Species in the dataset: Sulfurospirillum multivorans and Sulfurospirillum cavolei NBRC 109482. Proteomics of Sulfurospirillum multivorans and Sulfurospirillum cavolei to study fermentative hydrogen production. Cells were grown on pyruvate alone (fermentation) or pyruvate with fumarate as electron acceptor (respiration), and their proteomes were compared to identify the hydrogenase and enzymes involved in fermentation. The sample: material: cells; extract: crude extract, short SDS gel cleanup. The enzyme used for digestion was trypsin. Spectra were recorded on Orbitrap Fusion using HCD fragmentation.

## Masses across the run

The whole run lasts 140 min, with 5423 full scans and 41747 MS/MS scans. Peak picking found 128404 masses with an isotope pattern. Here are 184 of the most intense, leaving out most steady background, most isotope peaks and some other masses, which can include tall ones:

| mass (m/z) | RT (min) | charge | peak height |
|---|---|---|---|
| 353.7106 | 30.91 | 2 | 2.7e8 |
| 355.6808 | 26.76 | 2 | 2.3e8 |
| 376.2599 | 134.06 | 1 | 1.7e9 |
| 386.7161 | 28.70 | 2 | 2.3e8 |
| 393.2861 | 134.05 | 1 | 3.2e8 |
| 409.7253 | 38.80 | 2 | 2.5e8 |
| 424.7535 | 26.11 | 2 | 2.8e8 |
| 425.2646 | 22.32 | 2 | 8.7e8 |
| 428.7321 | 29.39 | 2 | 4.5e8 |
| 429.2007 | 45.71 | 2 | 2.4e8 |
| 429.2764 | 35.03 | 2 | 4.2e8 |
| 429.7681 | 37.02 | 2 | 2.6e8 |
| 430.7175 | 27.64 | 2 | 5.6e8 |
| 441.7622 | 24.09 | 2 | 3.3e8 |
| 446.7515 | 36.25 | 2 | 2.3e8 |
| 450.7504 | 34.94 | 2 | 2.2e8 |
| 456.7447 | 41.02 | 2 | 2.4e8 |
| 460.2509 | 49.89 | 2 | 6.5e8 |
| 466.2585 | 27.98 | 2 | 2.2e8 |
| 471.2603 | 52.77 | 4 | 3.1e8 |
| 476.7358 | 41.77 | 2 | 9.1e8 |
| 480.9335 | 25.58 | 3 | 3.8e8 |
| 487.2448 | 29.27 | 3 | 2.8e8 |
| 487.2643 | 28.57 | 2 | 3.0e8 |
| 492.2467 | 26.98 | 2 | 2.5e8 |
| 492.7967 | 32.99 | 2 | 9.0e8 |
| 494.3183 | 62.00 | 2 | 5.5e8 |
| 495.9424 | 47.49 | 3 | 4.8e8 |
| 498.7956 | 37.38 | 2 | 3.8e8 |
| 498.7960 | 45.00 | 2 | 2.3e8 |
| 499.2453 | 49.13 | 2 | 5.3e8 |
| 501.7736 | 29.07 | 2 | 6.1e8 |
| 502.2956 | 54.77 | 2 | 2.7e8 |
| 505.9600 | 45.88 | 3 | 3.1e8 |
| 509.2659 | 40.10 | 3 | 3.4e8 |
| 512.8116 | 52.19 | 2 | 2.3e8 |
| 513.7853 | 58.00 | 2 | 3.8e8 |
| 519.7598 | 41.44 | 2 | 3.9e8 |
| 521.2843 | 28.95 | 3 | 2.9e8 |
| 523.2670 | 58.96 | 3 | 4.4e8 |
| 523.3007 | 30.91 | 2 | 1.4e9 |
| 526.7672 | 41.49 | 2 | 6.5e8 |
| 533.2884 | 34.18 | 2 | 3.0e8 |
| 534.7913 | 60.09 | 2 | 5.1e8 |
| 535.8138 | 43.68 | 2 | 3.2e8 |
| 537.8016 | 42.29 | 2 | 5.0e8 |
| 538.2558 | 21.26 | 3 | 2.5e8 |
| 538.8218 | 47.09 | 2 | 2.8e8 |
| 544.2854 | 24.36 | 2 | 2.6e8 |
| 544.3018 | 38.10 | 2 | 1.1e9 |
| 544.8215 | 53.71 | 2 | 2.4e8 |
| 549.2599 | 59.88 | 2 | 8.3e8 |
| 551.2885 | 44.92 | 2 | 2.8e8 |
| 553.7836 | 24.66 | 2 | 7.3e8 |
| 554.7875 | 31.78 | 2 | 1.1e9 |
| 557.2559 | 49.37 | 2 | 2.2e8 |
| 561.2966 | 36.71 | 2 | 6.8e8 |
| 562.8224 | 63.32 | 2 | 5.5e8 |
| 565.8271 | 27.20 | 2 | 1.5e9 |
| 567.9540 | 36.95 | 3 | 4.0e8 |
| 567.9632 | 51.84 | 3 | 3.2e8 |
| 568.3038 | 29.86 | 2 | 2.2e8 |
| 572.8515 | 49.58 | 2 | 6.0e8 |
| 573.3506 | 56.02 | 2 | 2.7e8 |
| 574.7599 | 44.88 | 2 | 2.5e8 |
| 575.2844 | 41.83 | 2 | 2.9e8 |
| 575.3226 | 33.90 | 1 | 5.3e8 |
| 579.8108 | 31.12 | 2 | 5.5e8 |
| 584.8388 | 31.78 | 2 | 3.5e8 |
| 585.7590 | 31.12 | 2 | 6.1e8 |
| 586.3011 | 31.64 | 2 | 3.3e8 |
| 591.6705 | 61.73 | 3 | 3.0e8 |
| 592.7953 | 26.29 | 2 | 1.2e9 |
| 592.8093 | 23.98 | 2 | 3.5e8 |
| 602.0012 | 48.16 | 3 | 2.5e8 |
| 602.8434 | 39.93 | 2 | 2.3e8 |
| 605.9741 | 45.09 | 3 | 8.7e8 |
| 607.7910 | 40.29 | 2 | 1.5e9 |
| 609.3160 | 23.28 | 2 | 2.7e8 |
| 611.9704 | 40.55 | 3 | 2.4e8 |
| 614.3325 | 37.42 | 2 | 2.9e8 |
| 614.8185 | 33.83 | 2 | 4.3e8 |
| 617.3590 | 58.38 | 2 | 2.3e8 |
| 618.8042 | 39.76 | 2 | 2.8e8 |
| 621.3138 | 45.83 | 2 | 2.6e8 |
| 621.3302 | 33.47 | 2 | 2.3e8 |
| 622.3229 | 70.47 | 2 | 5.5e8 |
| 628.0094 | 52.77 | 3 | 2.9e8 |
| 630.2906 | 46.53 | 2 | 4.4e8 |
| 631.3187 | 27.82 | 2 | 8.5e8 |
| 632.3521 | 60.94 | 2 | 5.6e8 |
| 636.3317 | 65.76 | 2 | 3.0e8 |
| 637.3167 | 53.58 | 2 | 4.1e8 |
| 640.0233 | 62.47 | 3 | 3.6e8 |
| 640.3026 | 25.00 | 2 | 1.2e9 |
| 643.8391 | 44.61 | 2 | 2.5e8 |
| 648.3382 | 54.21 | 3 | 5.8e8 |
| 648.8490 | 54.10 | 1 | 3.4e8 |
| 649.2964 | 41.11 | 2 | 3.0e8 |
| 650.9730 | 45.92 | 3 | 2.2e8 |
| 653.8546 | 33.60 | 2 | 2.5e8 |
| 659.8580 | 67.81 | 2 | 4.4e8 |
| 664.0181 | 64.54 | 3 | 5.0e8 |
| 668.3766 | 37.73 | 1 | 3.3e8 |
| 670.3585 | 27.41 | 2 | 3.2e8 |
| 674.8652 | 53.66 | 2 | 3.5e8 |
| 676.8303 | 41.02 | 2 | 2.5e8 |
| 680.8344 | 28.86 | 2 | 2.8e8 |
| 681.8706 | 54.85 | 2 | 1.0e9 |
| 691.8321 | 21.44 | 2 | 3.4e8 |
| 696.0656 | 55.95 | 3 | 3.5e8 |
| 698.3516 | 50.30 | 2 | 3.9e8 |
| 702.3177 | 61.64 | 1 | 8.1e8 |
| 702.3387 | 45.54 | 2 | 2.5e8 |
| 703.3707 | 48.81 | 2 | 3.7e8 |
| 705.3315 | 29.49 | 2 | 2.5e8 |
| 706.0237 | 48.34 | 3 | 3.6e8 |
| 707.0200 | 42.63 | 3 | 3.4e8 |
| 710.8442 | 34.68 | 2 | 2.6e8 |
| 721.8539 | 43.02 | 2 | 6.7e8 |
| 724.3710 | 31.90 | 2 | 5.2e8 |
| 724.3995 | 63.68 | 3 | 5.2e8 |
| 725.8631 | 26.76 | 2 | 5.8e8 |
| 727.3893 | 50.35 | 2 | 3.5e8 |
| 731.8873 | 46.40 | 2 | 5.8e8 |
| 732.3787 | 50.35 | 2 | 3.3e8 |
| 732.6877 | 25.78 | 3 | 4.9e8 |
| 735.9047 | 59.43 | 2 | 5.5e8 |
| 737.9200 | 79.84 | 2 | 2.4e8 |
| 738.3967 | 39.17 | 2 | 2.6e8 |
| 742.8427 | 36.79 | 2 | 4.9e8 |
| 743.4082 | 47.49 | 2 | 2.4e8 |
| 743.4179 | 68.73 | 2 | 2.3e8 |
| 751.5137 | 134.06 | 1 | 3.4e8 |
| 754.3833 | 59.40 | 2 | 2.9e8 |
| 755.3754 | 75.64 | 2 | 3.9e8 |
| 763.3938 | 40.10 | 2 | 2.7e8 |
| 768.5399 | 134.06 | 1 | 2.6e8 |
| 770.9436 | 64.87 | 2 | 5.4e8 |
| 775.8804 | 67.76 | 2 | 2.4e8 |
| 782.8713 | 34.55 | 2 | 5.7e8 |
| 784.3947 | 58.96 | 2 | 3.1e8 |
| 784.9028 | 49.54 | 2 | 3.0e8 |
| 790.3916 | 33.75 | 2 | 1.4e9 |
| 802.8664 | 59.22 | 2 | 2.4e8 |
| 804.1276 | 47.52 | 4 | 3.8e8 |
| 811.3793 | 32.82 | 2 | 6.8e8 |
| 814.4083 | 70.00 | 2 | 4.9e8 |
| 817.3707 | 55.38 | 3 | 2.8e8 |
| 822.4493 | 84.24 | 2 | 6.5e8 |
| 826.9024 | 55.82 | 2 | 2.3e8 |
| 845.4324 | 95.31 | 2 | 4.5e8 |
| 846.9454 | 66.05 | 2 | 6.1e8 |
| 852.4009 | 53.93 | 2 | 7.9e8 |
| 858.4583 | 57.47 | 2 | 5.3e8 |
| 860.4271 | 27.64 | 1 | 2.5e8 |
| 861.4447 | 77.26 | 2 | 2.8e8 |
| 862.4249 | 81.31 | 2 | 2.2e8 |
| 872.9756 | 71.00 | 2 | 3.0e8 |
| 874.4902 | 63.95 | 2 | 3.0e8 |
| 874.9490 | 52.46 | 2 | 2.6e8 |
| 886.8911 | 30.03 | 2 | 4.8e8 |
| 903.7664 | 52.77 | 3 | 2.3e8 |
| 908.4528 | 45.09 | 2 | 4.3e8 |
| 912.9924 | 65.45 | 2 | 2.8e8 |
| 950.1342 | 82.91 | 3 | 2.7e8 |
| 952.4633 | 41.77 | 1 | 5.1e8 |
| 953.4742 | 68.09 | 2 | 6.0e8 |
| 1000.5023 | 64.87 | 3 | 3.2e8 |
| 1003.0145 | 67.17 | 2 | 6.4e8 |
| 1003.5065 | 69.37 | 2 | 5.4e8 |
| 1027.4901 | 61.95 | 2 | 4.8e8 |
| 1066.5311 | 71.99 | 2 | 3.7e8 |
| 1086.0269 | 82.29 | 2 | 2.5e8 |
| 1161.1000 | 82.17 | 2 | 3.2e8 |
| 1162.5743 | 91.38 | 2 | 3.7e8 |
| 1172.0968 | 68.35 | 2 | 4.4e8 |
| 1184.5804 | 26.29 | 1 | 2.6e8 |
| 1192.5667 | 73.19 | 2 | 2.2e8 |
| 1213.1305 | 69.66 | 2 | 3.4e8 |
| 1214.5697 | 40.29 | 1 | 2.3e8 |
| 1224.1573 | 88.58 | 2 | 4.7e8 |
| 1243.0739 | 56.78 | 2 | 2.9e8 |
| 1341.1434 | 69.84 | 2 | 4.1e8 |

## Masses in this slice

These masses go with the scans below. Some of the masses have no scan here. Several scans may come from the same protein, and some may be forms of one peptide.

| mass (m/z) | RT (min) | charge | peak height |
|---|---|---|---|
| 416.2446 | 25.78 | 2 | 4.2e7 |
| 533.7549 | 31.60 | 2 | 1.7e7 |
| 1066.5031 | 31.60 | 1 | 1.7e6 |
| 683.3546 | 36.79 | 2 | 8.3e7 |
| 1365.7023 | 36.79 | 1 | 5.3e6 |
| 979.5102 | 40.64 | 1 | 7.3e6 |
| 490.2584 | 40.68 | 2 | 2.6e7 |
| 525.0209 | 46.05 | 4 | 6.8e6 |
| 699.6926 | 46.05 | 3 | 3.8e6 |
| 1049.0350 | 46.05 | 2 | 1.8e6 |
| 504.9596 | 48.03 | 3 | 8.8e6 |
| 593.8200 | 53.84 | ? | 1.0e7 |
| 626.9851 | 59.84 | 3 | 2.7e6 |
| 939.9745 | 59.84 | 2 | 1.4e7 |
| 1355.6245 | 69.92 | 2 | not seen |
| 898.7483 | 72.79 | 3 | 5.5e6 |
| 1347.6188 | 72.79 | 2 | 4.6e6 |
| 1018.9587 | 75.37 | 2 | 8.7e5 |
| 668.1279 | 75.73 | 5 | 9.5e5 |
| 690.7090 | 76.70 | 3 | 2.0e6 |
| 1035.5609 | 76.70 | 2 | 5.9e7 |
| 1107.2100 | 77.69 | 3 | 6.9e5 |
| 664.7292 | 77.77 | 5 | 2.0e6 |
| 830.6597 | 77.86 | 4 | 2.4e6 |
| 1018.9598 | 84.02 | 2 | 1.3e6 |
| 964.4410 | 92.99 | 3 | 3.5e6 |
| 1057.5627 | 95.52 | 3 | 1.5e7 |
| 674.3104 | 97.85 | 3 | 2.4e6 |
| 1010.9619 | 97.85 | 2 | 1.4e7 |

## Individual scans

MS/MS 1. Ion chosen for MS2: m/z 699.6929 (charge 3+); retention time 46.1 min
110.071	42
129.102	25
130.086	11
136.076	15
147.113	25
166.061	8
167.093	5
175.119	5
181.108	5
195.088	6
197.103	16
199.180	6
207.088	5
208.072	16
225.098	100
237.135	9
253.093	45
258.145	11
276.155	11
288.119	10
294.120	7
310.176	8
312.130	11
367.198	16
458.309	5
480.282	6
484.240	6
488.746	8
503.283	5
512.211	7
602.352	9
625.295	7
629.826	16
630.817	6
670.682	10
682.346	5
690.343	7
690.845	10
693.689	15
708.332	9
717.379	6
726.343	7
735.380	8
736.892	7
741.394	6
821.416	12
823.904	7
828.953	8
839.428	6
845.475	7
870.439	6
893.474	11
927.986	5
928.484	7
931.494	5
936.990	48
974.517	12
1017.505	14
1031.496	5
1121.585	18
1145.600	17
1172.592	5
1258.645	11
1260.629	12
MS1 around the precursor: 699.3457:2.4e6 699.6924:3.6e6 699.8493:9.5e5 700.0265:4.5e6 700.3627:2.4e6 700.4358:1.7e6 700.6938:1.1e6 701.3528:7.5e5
Candidates:
1) SHSEAITIHFEKDVNLEK (99%)
From: Aspartate-semialdehyde dehydrogenase (asd, A0AA86ALF7)
Fragment ions:
147.113: y1
276.155: y2
503.283: y4
602.352: y5
717.379: y6
845.475: y7
974.517: y8
1121.585: y9
1258.645: y10
629.826: y10++
736.892: y12++
828.953: y14++
893.474: y15++
936.990: y16++
670.682: y17+++
225.098: b2
312.130: b3
512.211: b5
625.295: b6
726.343: b7
839.428: b8
488.746: b9++
690.845: b12++
129.102: y1-H2O
130.086: y1-NH3
258.145: y2-H2O
927.986: y16-H2O++
928.484: y16-NH3++
207.088: b2-H2O
294.120: b3-H2O
708.332: b7-H2O
821.416: b8-H2O
197.103: a2
693.689: p-H2O+++
288.119: internal SEA
110.071: immonium H

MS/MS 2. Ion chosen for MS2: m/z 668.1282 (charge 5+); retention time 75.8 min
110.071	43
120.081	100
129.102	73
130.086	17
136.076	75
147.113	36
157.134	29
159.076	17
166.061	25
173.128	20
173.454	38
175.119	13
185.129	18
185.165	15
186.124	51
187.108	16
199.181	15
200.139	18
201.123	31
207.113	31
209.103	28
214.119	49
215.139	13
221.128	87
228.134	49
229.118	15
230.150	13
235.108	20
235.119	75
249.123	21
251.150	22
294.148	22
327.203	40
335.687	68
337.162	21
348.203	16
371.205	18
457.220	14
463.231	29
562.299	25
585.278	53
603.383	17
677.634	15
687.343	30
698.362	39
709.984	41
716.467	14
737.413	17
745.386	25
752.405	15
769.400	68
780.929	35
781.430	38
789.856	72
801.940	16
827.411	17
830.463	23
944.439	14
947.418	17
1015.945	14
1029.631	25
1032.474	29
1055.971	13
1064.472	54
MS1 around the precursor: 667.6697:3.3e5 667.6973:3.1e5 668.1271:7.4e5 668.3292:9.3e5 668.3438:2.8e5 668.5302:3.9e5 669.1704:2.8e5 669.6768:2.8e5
Candidates:
1) TFAHQIALNVIPHIDVFMDNDYTKEEM(+15.99)K as its M+1 isotope (85%)
From: Aspartate-semialdehyde dehydrogenase (asd, A0AA86ALF7)
Fragment ions:
147.113: y1
294.148: y2
944.439: y7
947.418: y15++
1015.945: y16++
677.634: y16+++
1064.472: y17++
709.984: y17+++
249.123: b2
457.220: b4
585.278: b5
698.362: b6
769.400: b7
129.102: y1-H2O
130.086: y1-NH3
230.150: y2-CH4SO
1032.474: y17-CH4SO++
221.128: a2
327.203: internal LNV
337.162: internal AHQ
348.203: internal IPH
463.231: internal PHID
562.299: internal PHIDV
110.071: immonium H
120.081: immonium F
136.076: immonium Y

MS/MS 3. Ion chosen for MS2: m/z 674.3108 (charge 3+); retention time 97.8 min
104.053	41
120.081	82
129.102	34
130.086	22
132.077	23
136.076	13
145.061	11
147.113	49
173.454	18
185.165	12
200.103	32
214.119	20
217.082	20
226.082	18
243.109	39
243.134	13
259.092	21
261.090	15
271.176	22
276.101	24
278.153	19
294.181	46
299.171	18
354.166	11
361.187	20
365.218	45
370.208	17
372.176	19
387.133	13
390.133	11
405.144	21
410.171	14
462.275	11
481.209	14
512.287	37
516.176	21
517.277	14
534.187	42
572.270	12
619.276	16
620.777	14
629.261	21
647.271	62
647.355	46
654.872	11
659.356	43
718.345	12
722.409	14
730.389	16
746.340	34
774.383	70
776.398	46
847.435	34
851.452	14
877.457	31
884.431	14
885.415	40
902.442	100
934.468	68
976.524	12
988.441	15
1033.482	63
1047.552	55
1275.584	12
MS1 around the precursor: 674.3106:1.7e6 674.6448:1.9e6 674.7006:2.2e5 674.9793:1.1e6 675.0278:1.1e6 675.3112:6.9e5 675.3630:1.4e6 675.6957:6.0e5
Candidates:
1) SGMEELVNQMQDFFAFK (99%)
From: Aspartate-semialdehyde dehydrogenase (asd, A0AA86ALF7)
Fragment ions:
147.113: y1
294.181: y2
365.218: y3
512.287: y4
659.356: y5
774.383: y6
902.442: y7
1033.482: y8
1275.584: y10
145.061: b2
276.101: b3
405.144: b4
534.187: b5
647.271: b6
746.340: b7
988.441: b9
129.102: y1-H2O
130.086: y1-NH3
884.431: y7-H2O
885.415: y7-NH3
572.270: y9-H2O++
387.133: b4-H2O
516.176: b5-H2O
629.261: b6-H2O
619.276: a6
718.345: a7
214.119: internal VN
243.109: internal NQ
243.134: internal EL
259.092: internal EE
261.090: internal ME
354.166: internal EEL-H2O
372.176: internal EEL
390.133: internal MEE
410.171: internal DFF
481.209: internal DFFA
104.053: immonium M
120.081: immonium F
Likely interfering peptide: AGAVAFVNFVLSAEGQAIMK [z=3] - b3 200.103, y2 278.153, b4 299.171, b5 370.208, y4 462.275, b6 517.277, y6 647.355, b8 730.389, y7 776.398, y8 847.435, b9 877.457, y9 934.468, b10 976.524, y10 1047.552

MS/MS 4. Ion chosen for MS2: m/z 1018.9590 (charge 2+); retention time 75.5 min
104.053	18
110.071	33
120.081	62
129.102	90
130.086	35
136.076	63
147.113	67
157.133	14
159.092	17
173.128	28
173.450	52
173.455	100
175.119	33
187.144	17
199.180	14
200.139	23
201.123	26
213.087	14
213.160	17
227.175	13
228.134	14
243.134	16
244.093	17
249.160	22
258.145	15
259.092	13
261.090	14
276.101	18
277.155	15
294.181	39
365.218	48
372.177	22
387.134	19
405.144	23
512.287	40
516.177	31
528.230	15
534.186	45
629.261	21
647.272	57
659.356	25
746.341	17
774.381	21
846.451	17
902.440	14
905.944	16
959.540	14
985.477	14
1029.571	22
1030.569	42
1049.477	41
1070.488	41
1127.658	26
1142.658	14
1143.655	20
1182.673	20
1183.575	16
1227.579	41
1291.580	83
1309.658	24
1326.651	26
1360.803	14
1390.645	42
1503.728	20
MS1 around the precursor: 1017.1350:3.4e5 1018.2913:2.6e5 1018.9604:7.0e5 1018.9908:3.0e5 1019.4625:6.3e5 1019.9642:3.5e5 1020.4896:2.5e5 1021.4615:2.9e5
Against scan 3, the neutral mass is about 15.99 Da heavier. Shared peaks include scan 3's b7, y1, y2, y3, y4, y5, y6 and y7. Shifted by that mass: that scan's y8 to 1049.477, y10 to 1291.580.
Candidates:
1) SGMEELVNQM(+15.99)QDFFAFK (99%)
From: Aspartate-semialdehyde dehydrogenase (asd, A0AA86ALF7)
Fragment ions:
147.113: y1
294.181: y2
365.218: y3
512.287: y4
659.356: y5
774.381: y6
902.440: y7
1049.477: y8
1291.580: y10
1390.645: y11
1503.728: y12
276.101: b3
405.144: b4
534.186: b5
647.272: b6
746.341: b7
129.102: y1-H2O
130.086: y1-NH3
277.155: y2-NH3
985.477: y8-CH4SO
1227.579: y10-CH4SO
1326.651: y11-CH4SO
387.134: b4-H2O
516.177: b5-H2O
629.261: b6-H2O
213.160: internal LV
243.134: internal EL
244.093: internal QD
259.092: internal EE
261.090: internal ME
372.177: internal EEL
104.053: immonium M
120.081: immonium F

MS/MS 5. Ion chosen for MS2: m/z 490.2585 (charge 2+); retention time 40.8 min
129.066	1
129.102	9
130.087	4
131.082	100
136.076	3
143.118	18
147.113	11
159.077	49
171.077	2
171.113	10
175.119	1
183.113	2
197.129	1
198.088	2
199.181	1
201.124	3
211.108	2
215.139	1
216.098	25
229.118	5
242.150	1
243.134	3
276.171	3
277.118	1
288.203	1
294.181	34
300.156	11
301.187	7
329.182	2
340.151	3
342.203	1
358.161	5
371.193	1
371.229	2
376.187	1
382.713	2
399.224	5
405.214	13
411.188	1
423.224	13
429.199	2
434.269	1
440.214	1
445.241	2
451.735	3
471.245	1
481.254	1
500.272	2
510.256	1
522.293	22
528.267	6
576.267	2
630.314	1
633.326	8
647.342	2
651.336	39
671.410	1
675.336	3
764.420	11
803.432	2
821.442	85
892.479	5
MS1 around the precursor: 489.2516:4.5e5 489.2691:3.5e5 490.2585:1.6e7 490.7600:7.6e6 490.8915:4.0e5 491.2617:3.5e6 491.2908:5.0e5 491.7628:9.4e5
Candidates:
1) SAGLEVEFK (99%)
From: Aspartate-semialdehyde dehydrogenase (asd, A0AA86ALF7)
Fragment ions:
147.113: y1
294.181: y2
423.224: y3
522.293: y4
651.336: y5
764.420: y6
382.713: y6++
821.442: y7
892.479: y8
159.077: b2
216.098: b3
329.182: b4
129.102: y1-H2O
130.087: y1-NH3
276.171: y2-H2O
405.214: y3-H2O
633.326: y5-H2O
803.432: y7-H2O
198.088: b3-H2O
440.214: b5-H2O
131.082: a2
301.187: a4
481.254: p-H2O++
129.066: internal AG
143.118: internal GL-CO
171.113: internal GL
201.124: internal EV-CO
211.108: internal EV-H2O
215.139: internal LE-CO
229.118: internal EV
242.150: internal AGL
243.134: internal LE
277.118: internal EF
300.156: internal GLE
340.151: internal EVE-H2O
342.203: internal LEV
358.161: internal EVE
371.193: internal AGLE
376.187: internal VEF
399.224: internal GLEV
471.245: internal LEVE

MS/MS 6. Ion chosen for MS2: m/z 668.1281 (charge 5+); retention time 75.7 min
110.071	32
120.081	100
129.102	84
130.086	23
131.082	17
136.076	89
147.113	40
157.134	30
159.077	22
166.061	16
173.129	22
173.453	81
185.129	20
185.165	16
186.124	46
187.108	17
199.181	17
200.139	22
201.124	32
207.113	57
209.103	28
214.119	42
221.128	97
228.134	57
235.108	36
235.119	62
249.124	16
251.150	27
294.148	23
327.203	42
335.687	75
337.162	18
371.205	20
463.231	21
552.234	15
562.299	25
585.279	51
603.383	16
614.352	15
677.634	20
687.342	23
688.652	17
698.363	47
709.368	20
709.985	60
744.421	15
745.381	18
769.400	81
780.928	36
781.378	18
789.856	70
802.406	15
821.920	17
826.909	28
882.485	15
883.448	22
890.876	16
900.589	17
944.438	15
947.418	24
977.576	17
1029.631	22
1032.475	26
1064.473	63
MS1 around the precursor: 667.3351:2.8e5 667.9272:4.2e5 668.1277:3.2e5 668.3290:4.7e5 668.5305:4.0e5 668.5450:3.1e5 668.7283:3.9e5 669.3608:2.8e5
Candidates:
1) TFAHQIALNVIPHIDVFMDNDYTKEEM(+15.99)K as its M+1 isotope (95%)
From: Aspartate-semialdehyde dehydrogenase (asd, A0AA86ALF7)
Fragment ions:
147.113: y1
294.148: y2
552.234: y4
781.378: y6
944.438: y7
890.876: y14++
947.418: y15++
677.634: y16+++
1064.473: y17++
709.985: y17+++
249.124: b2
585.279: b5
698.363: b6
769.400: b7
882.485: b8
129.102: y1-H2O
130.086: y1-NH3
1032.475: y17-CH4SO++
221.128: a2
327.203: internal LNV
337.162: internal AHQ
463.231: internal PHID
562.299: internal PHIDV
709.368: internal PHIDVF
110.071: immonium H
120.081: immonium F
136.076: immonium Y

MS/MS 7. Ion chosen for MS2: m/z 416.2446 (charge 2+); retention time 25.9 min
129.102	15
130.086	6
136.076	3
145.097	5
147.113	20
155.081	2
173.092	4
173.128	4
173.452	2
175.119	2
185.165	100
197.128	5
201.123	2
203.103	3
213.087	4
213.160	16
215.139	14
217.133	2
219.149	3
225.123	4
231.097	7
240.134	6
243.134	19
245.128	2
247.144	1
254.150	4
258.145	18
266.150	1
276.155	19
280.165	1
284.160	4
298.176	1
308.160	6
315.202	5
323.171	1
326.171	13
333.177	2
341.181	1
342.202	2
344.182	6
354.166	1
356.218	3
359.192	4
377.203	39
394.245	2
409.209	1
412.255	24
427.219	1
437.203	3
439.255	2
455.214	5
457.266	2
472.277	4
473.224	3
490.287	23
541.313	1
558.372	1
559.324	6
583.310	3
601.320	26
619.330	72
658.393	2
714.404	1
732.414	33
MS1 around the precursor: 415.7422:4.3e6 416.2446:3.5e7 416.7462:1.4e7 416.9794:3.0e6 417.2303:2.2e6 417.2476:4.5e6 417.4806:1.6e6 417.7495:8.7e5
Candidates:
1) VIELTEK (70%)
2) VLELTEK (30%)
From: Aspartate-semialdehyde dehydrogenase (asd, A0AA86ALF7)
Fragment ions for the leading candidate:
147.113: y1
276.155: y2
377.203: y3
490.287: y4
619.330: y5
732.414: y6
213.160: b2
342.202: b3
129.102: y1-H2O
130.086: y1-NH3
258.145: y2-H2O
359.192: y3-H2O
472.277: y4-H2O
601.320: y5-H2O
714.404: y6-H2O
185.165: a2
197.128: internal LT-H2O
203.103: internal TE-CO
213.087: internal TE-H2O
215.139: internal LT
225.123: internal IE-H2O
231.097: internal TE
243.134: internal IE
326.171: internal ELT-H2O
344.182: internal ELT
356.218: internal IEL
457.266: internal IELT
473.224: internal ELTE
Likely interfering peptide: ATVFPPAK [z=2] - b2 173.092, y3 315.202, y4 412.255, y5 559.324, y6 658.393

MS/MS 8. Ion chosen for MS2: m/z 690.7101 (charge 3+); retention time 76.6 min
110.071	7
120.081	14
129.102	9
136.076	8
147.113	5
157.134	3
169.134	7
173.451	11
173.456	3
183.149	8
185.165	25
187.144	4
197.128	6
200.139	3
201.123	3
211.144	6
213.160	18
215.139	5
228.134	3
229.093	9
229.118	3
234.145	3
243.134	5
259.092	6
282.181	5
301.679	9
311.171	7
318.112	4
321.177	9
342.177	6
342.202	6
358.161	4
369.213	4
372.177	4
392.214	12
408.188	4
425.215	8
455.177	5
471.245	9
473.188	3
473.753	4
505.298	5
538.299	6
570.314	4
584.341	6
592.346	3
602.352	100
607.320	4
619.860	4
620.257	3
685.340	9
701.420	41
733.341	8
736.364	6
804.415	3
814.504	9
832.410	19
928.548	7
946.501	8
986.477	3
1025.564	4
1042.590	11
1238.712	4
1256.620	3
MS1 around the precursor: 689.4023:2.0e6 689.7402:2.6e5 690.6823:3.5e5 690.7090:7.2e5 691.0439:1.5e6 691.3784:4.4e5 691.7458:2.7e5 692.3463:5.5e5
Candidates:
1) VLEEVDFPVNNLVPLASSK (99%)
From: Aspartate-semialdehyde dehydrogenase (asd, A0AA86ALF7)
Fragment ions:
147.113: y1
234.145: y2
321.177: y3
392.214: y4
505.298: y5
602.352: y6
301.679: y6++
701.420: y7
814.504: y8
928.548: y9
1042.590: y10
1238.712: y12
619.860: y12++
213.160: b2
342.202: b3
471.245: b4
570.314: b5
685.340: b6
832.410: b7
1256.620: b11
129.102: y1-H2O
584.341: y6-H2O
1025.564: y10-NH3
185.165: a2
804.415: a7
169.134: internal PV-CO
183.149: internal PL-CO
197.128: internal PV
200.139: internal NL-CO
201.123: internal EV-CO
211.144: internal PL
215.139: internal LE-CO
228.134: internal NL
229.093: internal NN
229.118: internal EV
243.134: internal LE
259.092: internal EE
282.181: internal PLA
311.171: internal PVN
342.177: internal NNL
358.161: internal EEV
369.213: internal PLAS
372.177: internal LEE
425.215: internal PVNN
473.188: internal EEVD
538.299: internal PVNNL
120.081: immonium F

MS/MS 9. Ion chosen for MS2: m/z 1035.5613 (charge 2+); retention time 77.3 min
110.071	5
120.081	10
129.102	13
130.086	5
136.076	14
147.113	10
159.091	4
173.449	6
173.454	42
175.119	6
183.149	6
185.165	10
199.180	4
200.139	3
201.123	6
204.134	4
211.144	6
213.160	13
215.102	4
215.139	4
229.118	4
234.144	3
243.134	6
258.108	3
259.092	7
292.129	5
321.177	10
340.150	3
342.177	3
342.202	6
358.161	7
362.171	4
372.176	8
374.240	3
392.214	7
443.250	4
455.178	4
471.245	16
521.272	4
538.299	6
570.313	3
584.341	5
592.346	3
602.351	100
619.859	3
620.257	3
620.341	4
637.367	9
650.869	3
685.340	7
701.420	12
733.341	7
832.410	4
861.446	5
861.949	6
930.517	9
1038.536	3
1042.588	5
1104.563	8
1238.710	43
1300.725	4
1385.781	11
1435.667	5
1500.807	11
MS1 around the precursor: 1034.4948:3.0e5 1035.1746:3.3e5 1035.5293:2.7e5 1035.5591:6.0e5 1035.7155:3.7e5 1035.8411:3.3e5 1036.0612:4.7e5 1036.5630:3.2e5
The same neutral mass as scan 8, in a different charge state. The peaks in common include scan 8's y2, y3, y4, y6, y7, y10, y12 and y12++.
Candidates:
1) VLEEVDFPVNNLVPLASSK (99%)
From: Aspartate-semialdehyde dehydrogenase (asd, A0AA86ALF7)
Fragment ions:
147.113: y1
234.144: y2
321.177: y3
392.214: y4
602.351: y6
701.420: y7
1042.588: y10
1238.710: y12
619.859: y12++
1385.781: y13
1500.807: y14
213.160: b2
342.202: b3
471.245: b4
570.313: b5
685.340: b6
832.410: b7
129.102: y1-H2O
130.086: y1-NH3
584.341: y6-H2O
185.165: a2
443.250: a4
183.149: internal PL-CO
201.123: internal EV-CO
211.144: internal PL
215.102: internal VD
215.139: internal LE-CO
229.118: internal EV
243.134: internal LE
259.092: internal EE
340.150: internal EEV-H2O
342.177: internal NNL
358.161: internal EEV
362.171: internal VDF
372.176: internal LEE
538.299: internal PVNNL
637.367: internal PVNNLV
120.081: immonium F

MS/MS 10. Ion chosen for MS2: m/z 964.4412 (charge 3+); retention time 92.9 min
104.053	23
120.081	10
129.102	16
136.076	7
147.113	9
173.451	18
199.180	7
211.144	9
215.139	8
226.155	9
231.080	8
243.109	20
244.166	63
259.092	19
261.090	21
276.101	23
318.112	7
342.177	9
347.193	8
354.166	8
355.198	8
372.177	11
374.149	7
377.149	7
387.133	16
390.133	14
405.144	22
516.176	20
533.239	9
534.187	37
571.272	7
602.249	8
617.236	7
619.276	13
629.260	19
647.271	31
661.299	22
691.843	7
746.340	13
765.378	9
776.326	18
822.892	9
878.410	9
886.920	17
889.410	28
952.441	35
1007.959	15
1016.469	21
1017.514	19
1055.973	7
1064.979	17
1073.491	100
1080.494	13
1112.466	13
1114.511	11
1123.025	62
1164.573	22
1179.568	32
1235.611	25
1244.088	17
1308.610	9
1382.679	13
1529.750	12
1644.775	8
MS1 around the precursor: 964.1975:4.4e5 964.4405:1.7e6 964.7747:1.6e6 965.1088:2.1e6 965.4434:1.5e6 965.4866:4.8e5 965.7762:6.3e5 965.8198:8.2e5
Relative to scan 3, the neutral mass is about 870.39 Da heavier. Shared peaks include scan 3's b3, b4, b5, b6, b7 and y1. Shifted by that mass: that scan's y2 to 1164.573 (y9 here), y3 to 1235.611 (y10 here), y4 to 1382.679 (y11 here), y5 to 1529.750 (y12 here), y6 to 1644.775 (y13 here).
Candidates:
1) SGMEELVNQMQDFFAFKLDQC(+57.02)EPK (99%)
From: Aspartate-semialdehyde dehydrogenase (asd, A0AA86ALF7)
Fragment ions:
147.113: y1
244.166: y2
533.239: y4
661.299: y5
776.326: y6
889.410: y7
1017.514: y8
1164.573: y9
1235.611: y10
1382.679: y11
691.843: y11++
1529.750: y12
765.378: y12++
1644.775: y13
822.892: y13++
886.920: y14++
952.441: y15++
1016.469: y16++
1073.491: y17++
1123.025: y18++
1179.568: y19++
1244.088: y20++
1308.610: y21++
276.101: b3
405.144: b4
534.187: b5
647.271: b6
746.340: b7
129.102: y1-H2O
226.155: y2-H2O
355.198: y3-H2O
878.410: y14-NH3++
1007.959: y16-NH3++
1064.979: y17-NH3++
1114.511: y18-NH3++
387.133: b4-H2O
516.176: b5-H2O
629.260: b6-H2O
377.149: a4
619.276: a6
243.109: internal NQ
259.092: internal EE
261.090: internal ME
318.112: internal GME
342.177: internal VNQ
354.166: internal EEL-H2O
372.177: internal EEL
374.149: internal NQM
390.133: internal MEE
104.053: immonium M
120.081: immonium F

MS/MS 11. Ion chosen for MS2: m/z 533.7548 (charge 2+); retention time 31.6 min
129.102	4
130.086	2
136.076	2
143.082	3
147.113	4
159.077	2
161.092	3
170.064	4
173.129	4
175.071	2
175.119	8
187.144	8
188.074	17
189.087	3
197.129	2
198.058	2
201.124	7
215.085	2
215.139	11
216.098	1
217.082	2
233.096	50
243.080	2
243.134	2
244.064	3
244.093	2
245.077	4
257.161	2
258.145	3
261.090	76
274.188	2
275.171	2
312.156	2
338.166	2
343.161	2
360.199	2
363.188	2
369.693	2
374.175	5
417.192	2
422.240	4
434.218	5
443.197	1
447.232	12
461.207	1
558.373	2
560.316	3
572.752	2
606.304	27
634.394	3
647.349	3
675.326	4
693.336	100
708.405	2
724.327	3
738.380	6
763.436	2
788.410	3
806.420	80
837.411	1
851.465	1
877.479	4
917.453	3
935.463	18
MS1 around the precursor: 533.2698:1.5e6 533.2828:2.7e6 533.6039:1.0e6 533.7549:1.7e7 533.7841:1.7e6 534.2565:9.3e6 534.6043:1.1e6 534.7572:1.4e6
Candidates:
1) MEISATC(+57.02)VR (99%)
From: Aspartate-semialdehyde dehydrogenase (asd, A0AA86ALF7)
Fragment ions:
175.119: y1
274.188: y2
434.218: y3
606.304: y5
693.336: y6
806.420: y7
935.463: y8
261.090: b2
374.175: b3
461.207: b4
257.161: y2-NH3
417.192: y3-NH3
675.326: y6-H2O
338.166: y6-H2O++
788.410: y7-H2O
917.453: y8-H2O
243.080: b2-H2O
443.197: b4-H2O
233.096: a2
159.077: internal SA
173.129: internal IS-CO
201.124: internal IS
215.139: internal EI-CO
243.134: internal EI

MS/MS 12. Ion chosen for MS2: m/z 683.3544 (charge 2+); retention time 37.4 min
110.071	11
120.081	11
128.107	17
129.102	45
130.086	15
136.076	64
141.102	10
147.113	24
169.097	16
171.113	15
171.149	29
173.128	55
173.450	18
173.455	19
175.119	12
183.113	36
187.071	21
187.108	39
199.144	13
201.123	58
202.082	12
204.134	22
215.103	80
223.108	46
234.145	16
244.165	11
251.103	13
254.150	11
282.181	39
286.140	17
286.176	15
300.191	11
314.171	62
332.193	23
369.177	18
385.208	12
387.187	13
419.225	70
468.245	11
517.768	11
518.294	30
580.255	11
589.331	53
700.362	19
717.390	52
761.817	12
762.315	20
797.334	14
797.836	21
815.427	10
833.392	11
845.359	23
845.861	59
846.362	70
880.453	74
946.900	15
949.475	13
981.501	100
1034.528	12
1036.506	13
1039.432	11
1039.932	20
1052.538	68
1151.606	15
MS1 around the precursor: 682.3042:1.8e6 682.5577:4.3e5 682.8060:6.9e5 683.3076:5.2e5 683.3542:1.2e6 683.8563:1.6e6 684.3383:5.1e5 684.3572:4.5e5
Candidates:
1) VDVATYQAVSGAGK (99%)
From: Aspartate-semialdehyde dehydrogenase (asd, A0AA86ALF7)
Fragment ions:
147.113: y1
204.134: y2
332.193: y4
419.225: y5
518.294: y6
589.331: y7
717.390: y8
880.453: y9
981.501: y10
1052.538: y11
1151.606: y12
215.103: b2
314.171: b3
385.208: b4
129.102: y1-H2O
130.086: y1-NH3
700.362: y8-NH3
517.768: y11-H2O++
468.245: b5-H2O
187.108: a2
286.176: a3
171.113: internal VA
286.140: internal DVA
387.187: internal DVAT
136.076: immonium Y

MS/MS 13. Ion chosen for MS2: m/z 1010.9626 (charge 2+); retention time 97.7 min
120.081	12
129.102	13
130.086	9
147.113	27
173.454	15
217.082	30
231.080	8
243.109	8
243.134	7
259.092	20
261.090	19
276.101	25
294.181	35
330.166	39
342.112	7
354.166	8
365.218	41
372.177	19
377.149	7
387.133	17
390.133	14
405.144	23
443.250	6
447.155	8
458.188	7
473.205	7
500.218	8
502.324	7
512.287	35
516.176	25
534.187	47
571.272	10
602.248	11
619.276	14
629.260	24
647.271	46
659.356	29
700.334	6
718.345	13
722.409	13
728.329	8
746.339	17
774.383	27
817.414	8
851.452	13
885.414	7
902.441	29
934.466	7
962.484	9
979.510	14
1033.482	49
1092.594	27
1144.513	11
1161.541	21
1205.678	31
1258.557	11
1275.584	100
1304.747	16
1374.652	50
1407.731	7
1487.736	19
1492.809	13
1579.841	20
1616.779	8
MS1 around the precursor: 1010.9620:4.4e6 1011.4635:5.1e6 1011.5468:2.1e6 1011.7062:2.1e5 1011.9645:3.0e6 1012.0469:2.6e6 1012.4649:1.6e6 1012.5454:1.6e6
The same neutral mass as scan 3, at another charge and at about the same time. Shared peaks include that scan's y2, y3, y4, y5, y6, y7, y8 and y10.
Candidates:
1) SGMEELVNQMQDFFAFK (99%)
From: Aspartate-semialdehyde dehydrogenase (asd, A0AA86ALF7)
Fragment ions:
147.113: y1
294.181: y2
365.218: y3
512.287: y4
659.356: y5
774.383: y6
902.441: y7
1033.482: y8
1161.541: y9
1275.584: y10
1374.652: y11
1487.736: y12
1616.779: y13
276.101: b3
405.144: b4
534.187: b5
647.271: b6
746.339: b7
129.102: y1-H2O
130.086: y1-NH3
885.414: y7-NH3
1144.513: y9-NH3
1258.557: y10-NH3
387.133: b4-H2O
516.176: b5-H2O
629.260: b6-H2O
728.329: b7-H2O
377.149: a4
619.276: a6
718.345: a7
243.109: internal NQ
243.134: internal EL
259.092: internal EE
261.090: internal ME
354.166: internal EEL-H2O
372.177: internal EEL
390.133: internal MEE
447.155: internal GMEE
120.081: immonium F

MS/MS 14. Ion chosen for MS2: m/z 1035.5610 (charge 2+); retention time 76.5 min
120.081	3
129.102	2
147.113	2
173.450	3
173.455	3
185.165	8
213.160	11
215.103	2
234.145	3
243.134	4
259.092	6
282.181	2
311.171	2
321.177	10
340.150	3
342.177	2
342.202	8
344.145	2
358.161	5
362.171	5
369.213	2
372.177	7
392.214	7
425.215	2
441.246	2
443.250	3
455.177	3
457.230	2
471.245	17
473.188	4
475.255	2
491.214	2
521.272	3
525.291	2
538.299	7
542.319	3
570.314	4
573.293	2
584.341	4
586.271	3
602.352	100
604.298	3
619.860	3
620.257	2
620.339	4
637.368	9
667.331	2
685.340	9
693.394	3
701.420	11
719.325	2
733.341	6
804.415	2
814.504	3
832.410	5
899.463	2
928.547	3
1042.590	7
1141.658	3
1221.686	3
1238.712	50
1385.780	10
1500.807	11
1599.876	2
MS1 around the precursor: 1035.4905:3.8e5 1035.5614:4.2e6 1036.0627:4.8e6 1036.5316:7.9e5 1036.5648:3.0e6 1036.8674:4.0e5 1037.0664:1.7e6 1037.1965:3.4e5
Same precursor as scan 9. Recurring here: that scan's y4, y6, y7, y10, y12, y12++, y13 and y14.
Candidates:
1) VLEEVDFPVNNLVPLASSK (99%)
From: Aspartate-semialdehyde dehydrogenase (asd, A0AA86ALF7)
Fragment ions:
147.113: y1
234.145: y2
321.177: y3
392.214: y4
602.352: y6
701.420: y7
814.504: y8
928.547: y9
1042.590: y10
1141.658: y11
1238.712: y12
619.860: y12++
1385.780: y13
693.394: y13++
1500.807: y14
1599.876: y15
213.160: b2
342.202: b3
471.245: b4
570.314: b5
685.340: b6
832.410: b7
129.102: y1-H2O
584.341: y6-H2O
1221.686: y12-NH3
667.331: b6-H2O
185.165: a2
443.250: a4
542.319: a5
804.415: a7
215.103: internal VD
243.134: internal LE
259.092: internal EE
282.181: internal PLA
311.171: internal PVN
340.150: internal EEV-H2O
342.177: internal NNL
344.145: internal EVD
358.161: internal EEV
362.171: internal VDF
369.213: internal PLAS
372.177: internal LEE
425.215: internal PVNN
441.246: internal VNNL
473.188: internal EEVD
491.214: internal EVDF
538.299: internal PVNNL
637.368: internal PVNNLV
120.081: immonium F

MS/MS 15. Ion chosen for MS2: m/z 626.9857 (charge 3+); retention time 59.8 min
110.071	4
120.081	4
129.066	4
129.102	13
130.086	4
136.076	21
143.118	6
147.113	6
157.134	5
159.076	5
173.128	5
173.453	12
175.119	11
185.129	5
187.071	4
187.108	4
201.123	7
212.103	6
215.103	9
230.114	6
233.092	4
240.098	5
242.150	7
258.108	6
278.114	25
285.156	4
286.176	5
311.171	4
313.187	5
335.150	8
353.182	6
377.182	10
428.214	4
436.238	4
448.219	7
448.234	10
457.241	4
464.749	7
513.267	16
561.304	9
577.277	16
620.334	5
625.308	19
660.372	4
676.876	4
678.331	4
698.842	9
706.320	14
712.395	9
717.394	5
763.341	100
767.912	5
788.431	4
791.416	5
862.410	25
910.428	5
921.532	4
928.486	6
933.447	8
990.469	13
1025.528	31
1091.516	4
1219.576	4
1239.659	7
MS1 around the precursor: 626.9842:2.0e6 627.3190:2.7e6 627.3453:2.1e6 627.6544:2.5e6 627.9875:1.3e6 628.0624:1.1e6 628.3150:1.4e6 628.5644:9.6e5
Candidates:
1) YNVAIVGATGAVGEELC(+57.02)R (99%)
From: Aspartate-semialdehyde dehydrogenase (asd, A0AA86ALF7)
Fragment ions:
175.119: y1
335.150: y2
448.234: y3
577.277: y4
706.320: y5
763.341: y6
862.410: y7
933.447: y8
990.469: y9
1091.516: y10
1219.576: y12
278.114: b2
377.182: b3
448.219: b4
561.304: b5
660.372: b6
717.394: b7
788.431: b8
928.486: b10-H2O
129.066: internal GA
157.134: internal AI-CO
159.076: internal TG
185.129: internal AI
187.071: internal GE
212.103: internal GAT-H2O
230.114: internal GAT
285.156: internal NVA
136.076: immonium Y
Likely interfering peptide: VDIQAITLPHLSESVEK [z=3] - y1 147.113, b2 215.103, y6 678.331, y7 791.416, y9 1025.528, y11 1239.659

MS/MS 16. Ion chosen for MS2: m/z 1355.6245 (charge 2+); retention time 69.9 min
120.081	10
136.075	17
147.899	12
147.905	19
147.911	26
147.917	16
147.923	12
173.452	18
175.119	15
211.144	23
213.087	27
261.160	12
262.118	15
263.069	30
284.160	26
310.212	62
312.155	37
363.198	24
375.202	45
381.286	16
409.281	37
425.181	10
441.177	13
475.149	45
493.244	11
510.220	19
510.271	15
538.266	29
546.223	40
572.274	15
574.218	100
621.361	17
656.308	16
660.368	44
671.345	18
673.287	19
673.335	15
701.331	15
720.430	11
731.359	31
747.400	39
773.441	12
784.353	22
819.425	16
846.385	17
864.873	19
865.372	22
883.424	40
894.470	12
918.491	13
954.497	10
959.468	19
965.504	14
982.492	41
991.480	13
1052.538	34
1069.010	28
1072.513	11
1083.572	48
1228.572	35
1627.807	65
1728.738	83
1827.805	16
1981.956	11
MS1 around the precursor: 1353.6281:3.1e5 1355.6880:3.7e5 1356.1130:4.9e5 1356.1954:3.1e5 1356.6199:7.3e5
Candidates:
1) M(+15.99)DPDVPLVVPEC(+57.02)NPGDIDQWQNR (90%)
From: Aspartate-semialdehyde dehydrogenase (asd, A0AA86ALF7)
Fragment ions:
175.119: y1
731.359: y5
846.385: y6
959.468: y7
1228.572: y10
1728.738: y14
864.873: y14++
1827.805: y15
1069.010: y18++
263.069: b2
475.149: b4
574.218: b5
784.353: b7
883.424: b8
982.492: b9
510.220: b5-CH4SO
819.425: b8-CH4SO
918.491: b9-CH4SO
546.223: a5
954.497: a9
310.212: internal VPL
312.155: internal PDV
409.281: internal VPLV
621.361: internal PDVPLV
865.372: y14++ isotope

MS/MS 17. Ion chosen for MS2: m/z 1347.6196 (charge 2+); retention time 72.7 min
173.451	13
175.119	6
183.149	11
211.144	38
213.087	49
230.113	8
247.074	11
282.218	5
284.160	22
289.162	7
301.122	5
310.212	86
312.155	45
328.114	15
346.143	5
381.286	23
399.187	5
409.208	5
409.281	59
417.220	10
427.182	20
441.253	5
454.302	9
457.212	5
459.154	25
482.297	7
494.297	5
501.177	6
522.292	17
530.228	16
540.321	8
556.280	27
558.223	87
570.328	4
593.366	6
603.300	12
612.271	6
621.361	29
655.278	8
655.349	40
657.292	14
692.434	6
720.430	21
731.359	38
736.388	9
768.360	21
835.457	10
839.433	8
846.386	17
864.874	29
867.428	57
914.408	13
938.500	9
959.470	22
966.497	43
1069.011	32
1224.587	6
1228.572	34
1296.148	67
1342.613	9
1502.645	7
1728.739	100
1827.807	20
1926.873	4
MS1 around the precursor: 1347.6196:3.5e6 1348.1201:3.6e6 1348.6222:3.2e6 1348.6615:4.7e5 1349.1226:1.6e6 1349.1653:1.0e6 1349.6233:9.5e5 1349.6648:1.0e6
Relative to scan 16, the neutral mass is about 16.01 Da lighter. Recurring here: that scan's y5, y6, y7, y10, y14, y14++, y15 and y18++. Shifted by that mass: that scan's b7 to 768.360, b8 to 867.428, b9 to 966.497.
Candidates:
1) MDPDVPLVVPEC(+57.02)NPGDIDQWQNR (99%)
From: Aspartate-semialdehyde dehydrogenase (asd, A0AA86ALF7)
Fragment ions:
175.119: y1
289.162: y2
417.220: y3
603.300: y4
731.359: y5
846.386: y6
959.470: y7
1228.572: y10
1342.613: y11
1502.645: y12
1728.739: y14
864.874: y14++
1827.807: y15
914.408: y15++
1926.873: y16
1069.011: y18++
1224.587: y21++
247.074: b2
459.154: b4
558.223: b5
655.278: b6
768.360: b7
867.428: b8
966.497: b9
530.228: a5
839.433: a8
938.500: a9
183.149: internal PL-CO
211.144: internal PL
213.087: internal DP
310.212: internal VPL
312.155: internal PDV
328.114: internal DPD
409.208: internal PDVP
409.281: internal VPLV
427.182: internal DPDV
501.177: internal PEC(+57.02)N
522.292: internal PDVPL
621.361: internal PDVPLV

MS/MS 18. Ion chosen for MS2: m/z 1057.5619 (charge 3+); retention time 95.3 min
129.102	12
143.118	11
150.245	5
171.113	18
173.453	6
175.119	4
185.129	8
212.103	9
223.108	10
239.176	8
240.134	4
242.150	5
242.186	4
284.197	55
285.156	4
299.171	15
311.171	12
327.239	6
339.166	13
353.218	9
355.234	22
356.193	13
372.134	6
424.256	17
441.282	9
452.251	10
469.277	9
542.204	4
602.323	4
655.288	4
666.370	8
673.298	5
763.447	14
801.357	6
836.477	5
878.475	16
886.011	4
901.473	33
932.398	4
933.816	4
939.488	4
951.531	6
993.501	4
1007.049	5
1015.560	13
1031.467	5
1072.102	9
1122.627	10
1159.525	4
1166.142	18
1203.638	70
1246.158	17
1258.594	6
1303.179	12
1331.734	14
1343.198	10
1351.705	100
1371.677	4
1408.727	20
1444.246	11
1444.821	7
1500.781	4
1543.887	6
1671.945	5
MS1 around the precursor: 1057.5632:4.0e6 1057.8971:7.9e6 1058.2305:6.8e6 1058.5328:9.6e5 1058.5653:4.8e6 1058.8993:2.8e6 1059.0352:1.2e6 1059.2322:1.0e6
Candidates:
1) GIIANPNC(+57.02)STIQMVQVLKPLDDLFNITR (99%)
From: Aspartate-semialdehyde dehydrogenase (asd, A0AA86ALF7)
Fragment ions:
175.119: y1
763.447: y6
878.475: y7
993.501: y8
1203.638: y10
602.323: y10++
1331.734: y11
666.370: y11++
1444.821: y12
1543.887: y13
1671.945: y14
836.477: y14++
886.011: y15++
951.531: y16++
1015.560: y17++
1072.102: y18++
1122.627: y19++
1166.142: y20++
1246.158: y21++
1303.179: y22++
1351.705: y23++
1408.727: y24++
1444.246: y25++
1500.781: y26++
171.113: b2
284.197: b3
355.234: b4
469.277: b5
1007.049: y17-NH3++
1343.198: y23-NH3++
452.251: b5-NH3
143.118: a2
327.239: a4
441.282: a5
185.129: internal IA
212.103: internal NP
242.150: internal IQ
242.186: internal LK
299.171: internal IAN
372.134: internal PNC(+57.02)
673.298: internal PNC(+57.02)STI

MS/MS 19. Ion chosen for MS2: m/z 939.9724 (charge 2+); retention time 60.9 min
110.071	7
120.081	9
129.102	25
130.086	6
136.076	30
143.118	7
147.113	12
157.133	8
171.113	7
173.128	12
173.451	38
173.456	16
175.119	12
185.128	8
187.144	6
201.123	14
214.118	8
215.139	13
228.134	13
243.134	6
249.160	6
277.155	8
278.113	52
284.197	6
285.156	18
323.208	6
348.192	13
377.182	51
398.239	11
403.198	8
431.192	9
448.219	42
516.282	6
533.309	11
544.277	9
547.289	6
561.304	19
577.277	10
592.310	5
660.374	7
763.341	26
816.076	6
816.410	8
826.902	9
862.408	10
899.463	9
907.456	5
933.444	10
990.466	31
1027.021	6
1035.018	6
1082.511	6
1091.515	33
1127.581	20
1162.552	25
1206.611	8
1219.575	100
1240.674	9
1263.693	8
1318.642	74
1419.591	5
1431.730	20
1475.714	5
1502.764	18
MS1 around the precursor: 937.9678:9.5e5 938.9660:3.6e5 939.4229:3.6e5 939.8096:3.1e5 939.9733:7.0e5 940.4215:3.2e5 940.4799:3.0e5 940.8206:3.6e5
The same neutral mass as scan 15, in a different charge state. Shared peaks include that scan's y1, y4, y6, y7, y8, y9, y10 and y12.
Candidates:
1) YNVAIVGATGAVGEELC(+57.02)R (99%)
From: Aspartate-semialdehyde dehydrogenase (asd, A0AA86ALF7)
Fragment ions:
175.119: y1
577.277: y4
763.341: y6
862.408: y7
933.444: y8
990.466: y9
1091.515: y10
1162.552: y11
1219.575: y12
1318.642: y13
1502.764: y15
278.113: b2
377.182: b3
448.219: b4
561.304: b5
660.374: b6
431.192: b4-NH3
544.277: b5-NH3
533.309: a5
143.118: internal VA-CO
157.133: internal AI-CO
171.113: internal VA
185.128: internal AI
214.118: internal NV
215.139: internal EL-CO
228.134: internal VGA
243.134: internal EL
284.197: internal VAI
285.156: internal NVA
398.239: internal NVAI
136.076: immonium Y

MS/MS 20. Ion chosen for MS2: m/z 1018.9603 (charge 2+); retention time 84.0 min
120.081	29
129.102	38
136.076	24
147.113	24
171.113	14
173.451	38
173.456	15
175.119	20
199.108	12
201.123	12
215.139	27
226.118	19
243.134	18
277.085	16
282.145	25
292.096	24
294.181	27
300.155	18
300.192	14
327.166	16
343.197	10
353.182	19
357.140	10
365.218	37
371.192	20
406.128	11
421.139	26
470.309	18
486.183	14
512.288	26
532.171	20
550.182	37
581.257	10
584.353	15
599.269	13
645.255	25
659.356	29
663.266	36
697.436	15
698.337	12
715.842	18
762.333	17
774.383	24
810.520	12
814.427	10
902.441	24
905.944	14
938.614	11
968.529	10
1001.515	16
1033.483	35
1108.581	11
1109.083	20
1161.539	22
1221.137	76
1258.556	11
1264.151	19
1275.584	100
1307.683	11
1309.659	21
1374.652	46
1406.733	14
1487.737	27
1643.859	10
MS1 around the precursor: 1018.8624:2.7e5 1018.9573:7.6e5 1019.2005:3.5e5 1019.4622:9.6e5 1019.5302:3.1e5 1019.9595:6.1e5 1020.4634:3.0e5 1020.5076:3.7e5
The same precursor as scan 4, but 8 min later. A modification may sit on another residue here, which would move the fragments between the two sites. Shared peaks include that scan's y1, y2, y3, y4, y5, y6 and y7.
Candidates:
1) SGM(+15.99)EELVNQMQDFFAFK (99%)
From: Aspartate-semialdehyde dehydrogenase (asd, A0AA86ALF7)
Fragment ions:
147.113: y1
294.181: y2
365.218: y3
512.288: y4
659.356: y5
774.383: y6
902.441: y7
1033.483: y8
1161.539: y9
1275.584: y10
1374.652: y11
1487.737: y12
292.096: b3
421.139: b4
550.182: b5
663.266: b6
762.333: b7
129.102: y1-H2O
1258.556: y10-NH3
357.140: b4-CH4SO
486.183: b5-CH4SO
532.171: b5-H2O
599.269: b6-CH4SO
645.255: b6-H2O
698.337: b7-CH4SO
277.085: internal M(+15.99)E
406.128: internal M(+15.99)EE
120.081: immonium F
Likely interfering peptide: LEPTTAPQTIATWGMSWEDKIINPVVR [z=3] - y1 175.119, b2 243.134, y4 470.309, y5 584.353, y6 697.436, y7 810.520, y8 938.614, y14 1643.859

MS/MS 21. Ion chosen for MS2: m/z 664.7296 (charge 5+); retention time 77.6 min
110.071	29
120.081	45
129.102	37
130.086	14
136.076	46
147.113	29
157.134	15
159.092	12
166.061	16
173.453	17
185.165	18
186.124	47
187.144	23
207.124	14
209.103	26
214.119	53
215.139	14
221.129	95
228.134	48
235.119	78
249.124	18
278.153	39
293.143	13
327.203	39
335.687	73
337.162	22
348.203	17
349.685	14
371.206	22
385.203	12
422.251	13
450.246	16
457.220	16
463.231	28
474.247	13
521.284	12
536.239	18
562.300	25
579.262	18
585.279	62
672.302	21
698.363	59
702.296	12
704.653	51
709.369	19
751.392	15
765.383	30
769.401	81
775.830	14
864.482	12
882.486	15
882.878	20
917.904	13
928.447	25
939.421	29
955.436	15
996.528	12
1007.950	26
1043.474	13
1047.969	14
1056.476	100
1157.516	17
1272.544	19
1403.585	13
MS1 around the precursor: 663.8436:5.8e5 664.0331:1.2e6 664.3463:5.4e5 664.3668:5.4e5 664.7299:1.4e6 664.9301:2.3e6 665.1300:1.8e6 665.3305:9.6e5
Candidates:
1) TFAHQIALNVIPHIDVFMDNDYTKEEMK (99%)
From: Aspartate-semialdehyde dehydrogenase (asd, A0AA86ALF7)
Fragment ions:
147.113: y1
278.153: y2
536.239: y4
765.383: y6
928.447: y7
1043.474: y8
1157.516: y9
579.262: y9++
1272.544: y10
1403.585: y11
702.296: y11++
775.830: y12++
882.878: y14++
939.421: y15++
1007.950: y16++
672.302: y16+++
1056.476: y17++
704.653: y17+++
249.124: b2
457.220: b4
585.279: b5
293.143: b5++
698.363: b6
349.685: b6++
769.401: b7
385.203: b7++
882.486: b8
996.528: b9
129.102: y1-H2O
130.086: y1-NH3
1047.969: y17-NH3++
751.392: b7-H2O
864.482: b8-H2O
221.129: a2
186.124: internal NV-CO
207.124: internal PH-CO
209.103: internal AH
214.119: internal NV
228.134: internal LN
235.119: internal PH
327.203: internal LNV
337.162: internal AHQ
348.203: internal IPH
450.246: internal AHQI
463.231: internal PHID
562.300: internal PHIDV
709.369: internal PHIDVF
110.071: immonium H
120.081: immonium F
136.076: immonium Y

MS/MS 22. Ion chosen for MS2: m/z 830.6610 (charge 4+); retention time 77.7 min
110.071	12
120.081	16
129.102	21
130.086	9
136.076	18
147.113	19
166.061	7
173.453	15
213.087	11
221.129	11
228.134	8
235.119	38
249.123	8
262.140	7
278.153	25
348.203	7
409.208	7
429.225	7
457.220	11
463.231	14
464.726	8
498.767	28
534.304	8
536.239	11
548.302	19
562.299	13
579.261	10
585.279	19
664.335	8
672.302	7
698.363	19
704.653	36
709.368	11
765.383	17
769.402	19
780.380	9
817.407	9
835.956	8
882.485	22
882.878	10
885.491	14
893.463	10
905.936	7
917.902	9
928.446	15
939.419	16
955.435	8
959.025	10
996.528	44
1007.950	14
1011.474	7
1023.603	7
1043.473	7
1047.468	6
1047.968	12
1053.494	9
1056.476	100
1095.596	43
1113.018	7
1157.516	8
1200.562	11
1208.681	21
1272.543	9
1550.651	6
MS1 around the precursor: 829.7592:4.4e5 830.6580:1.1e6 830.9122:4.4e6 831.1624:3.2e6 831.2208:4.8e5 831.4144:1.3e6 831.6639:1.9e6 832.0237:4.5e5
The same neutral mass as scan 21, at another charge and at about the same time. Recurring here: scan 21's y9++, y10, y14++, y15++, y16++, y16+++, y17++ and y17+++.
Candidates:
1) TFAHQIALNVIPHIDVFMDNDYTKEEMK (99%)
From: Aspartate-semialdehyde dehydrogenase (asd, A0AA86ALF7)
Fragment ions:
147.113: y1
278.153: y2
536.239: y4
664.335: y5
765.383: y6
928.446: y7
464.726: y7++
1043.473: y8
1157.516: y9
579.261: y9++
1272.543: y10
1550.651: y12
882.878: y14++
939.419: y15++
1007.950: y16++
672.302: y16+++
1056.476: y17++
704.653: y17+++
1113.018: y18++
249.123: b2
457.220: b4
585.279: b5
698.363: b6
769.402: b7
882.485: b8
996.528: b9
498.767: b9++
1095.596: b10
548.302: b10++
1208.681: b11
835.956: b15++
885.491: b16++
959.025: b17++
129.102: y1-H2O
130.086: y1-NH3
1047.468: y17-H2O++
1047.968: y17-NH3++
221.129: a2
429.225: a4
228.134: internal LN
235.119: internal PH
348.203: internal IPH
463.231: internal PHID
562.299: internal PHIDV
709.368: internal PHIDVF
110.071: immonium H
120.081: immonium F
136.076: immonium Y

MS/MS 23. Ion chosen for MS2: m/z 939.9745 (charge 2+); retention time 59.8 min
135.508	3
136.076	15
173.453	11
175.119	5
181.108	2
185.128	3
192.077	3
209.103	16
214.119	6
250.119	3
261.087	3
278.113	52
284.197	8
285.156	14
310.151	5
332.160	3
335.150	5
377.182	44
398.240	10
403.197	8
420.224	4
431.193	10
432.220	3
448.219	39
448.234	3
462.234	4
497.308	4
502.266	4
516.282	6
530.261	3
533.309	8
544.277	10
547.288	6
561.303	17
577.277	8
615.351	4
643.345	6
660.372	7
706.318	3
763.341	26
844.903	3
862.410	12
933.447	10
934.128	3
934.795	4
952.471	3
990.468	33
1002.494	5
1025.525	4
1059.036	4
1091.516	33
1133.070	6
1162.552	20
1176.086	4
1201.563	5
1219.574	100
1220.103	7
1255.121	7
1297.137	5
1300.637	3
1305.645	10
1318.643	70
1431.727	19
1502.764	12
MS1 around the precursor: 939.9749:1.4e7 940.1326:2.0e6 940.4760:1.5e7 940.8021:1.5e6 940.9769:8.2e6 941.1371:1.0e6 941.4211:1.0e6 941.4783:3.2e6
Same neutral mass as scan 15, at another charge and at about the same time. Recurring here: scan 15's y4, y5, y6, y7, y8, y9, y10 and y12.
Candidates:
1) YNVAIVGATGAVGEELC(+57.02)R (99%)
From: Aspartate-semialdehyde dehydrogenase (asd, A0AA86ALF7)
Fragment ions:
175.119: y1
335.150: y2
448.234: y3
577.277: y4
706.318: y5
763.341: y6
862.410: y7
933.447: y8
990.468: y9
1091.516: y10
1162.552: y11
1219.574: y12
1318.643: y13
1502.764: y15
278.113: b2
377.182: b3
448.219: b4
561.303: b5
660.372: b6
1201.563: y12-H2O
1300.637: y13-H2O
261.087: b2-NH3
431.193: b4-NH3
544.277: b5-NH3
643.345: b6-NH3
250.119: a2
420.224: a4
533.309: a5
185.128: internal AI
214.119: internal NV
284.197: internal VAI
285.156: internal NVA
398.240: internal NVAI
136.076: immonium Y

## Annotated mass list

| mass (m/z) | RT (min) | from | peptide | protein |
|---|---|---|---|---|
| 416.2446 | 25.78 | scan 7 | VIELTEK (I or L uncertain) | asd |
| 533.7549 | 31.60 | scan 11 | MEISATC(+57.02)VR | asd |
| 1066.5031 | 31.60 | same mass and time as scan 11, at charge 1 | MEISATC(+57.02)VR | asd |
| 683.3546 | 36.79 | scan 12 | VDVATYQAVSGAGK | asd |
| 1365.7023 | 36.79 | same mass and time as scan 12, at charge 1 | VDVATYQAVSGAGK | asd |
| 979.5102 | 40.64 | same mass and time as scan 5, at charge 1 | SAGLEVEFK | asd |
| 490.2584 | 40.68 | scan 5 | SAGLEVEFK | asd |
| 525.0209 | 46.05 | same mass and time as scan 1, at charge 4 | SHSEAITIHFEKDVNLEK | asd |
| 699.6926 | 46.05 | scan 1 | SHSEAITIHFEKDVNLEK | asd |
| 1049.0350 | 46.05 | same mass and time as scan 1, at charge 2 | SHSEAITIHFEKDVNLEK | asd |
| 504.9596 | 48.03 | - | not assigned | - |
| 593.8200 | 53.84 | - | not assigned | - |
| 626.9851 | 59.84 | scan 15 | YNVAIVGATGAVGEELC(+57.02)R | asd |
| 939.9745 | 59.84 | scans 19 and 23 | YNVAIVGATGAVGEELC(+57.02)R | asd |
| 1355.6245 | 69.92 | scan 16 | M(+15.99)DPDVPLVVPEC(+57.02)NPGDIDQWQNR | asd |
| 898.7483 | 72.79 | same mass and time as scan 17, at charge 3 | MDPDVPLVVPEC(+57.02)NPGDIDQWQNR | asd |
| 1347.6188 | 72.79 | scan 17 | MDPDVPLVVPEC(+57.02)NPGDIDQWQNR | asd |
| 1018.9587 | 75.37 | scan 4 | SGMEELVNQM(+15.99)QDFFAFK | asd |
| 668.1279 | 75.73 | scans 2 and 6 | TFAHQIALNVIPHIDVFMDNDYTKEEM(+15.99)K as its M+1 isotope | asd |
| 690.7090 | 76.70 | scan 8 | VLEEVDFPVNNLVPLASSK | asd |
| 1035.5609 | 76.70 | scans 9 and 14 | VLEEVDFPVNNLVPLASSK | asd |
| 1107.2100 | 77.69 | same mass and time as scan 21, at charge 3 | TFAHQIALNVIPHIDVFMDNDYTKEEMK | asd |
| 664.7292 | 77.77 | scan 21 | TFAHQIALNVIPHIDVFMDNDYTKEEMK | asd |
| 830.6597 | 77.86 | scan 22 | TFAHQIALNVIPHIDVFMDNDYTKEEMK | asd |
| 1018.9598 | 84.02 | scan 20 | SGM(+15.99)EELVNQMQDFFAFK | asd |
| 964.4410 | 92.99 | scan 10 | SGMEELVNQMQDFFAFKLDQC(+57.02)EPK | asd |
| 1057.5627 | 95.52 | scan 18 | GIIANPNC(+57.02)STIQMVQVLKPLDDLFNITR | asd |
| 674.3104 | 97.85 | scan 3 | SGMEELVNQMQDFFAFK | asd |
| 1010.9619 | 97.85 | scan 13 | SGMEELVNQMQDFFAFK | asd |

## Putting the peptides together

- Scans 1, 2, 3, 4, 5, 6, 7, 8, 9, 10, 11, 12, 13, 14, 15, 16, 17, 18, 19, 20, 21, 22 and 23: 12 peptides of Aspartate-semialdehyde dehydrogenase (asd, A0AA86ALF7). These scans cover residues 4-49, 55-61, 103-219, 232-240 and 246-263 of its 342 residues.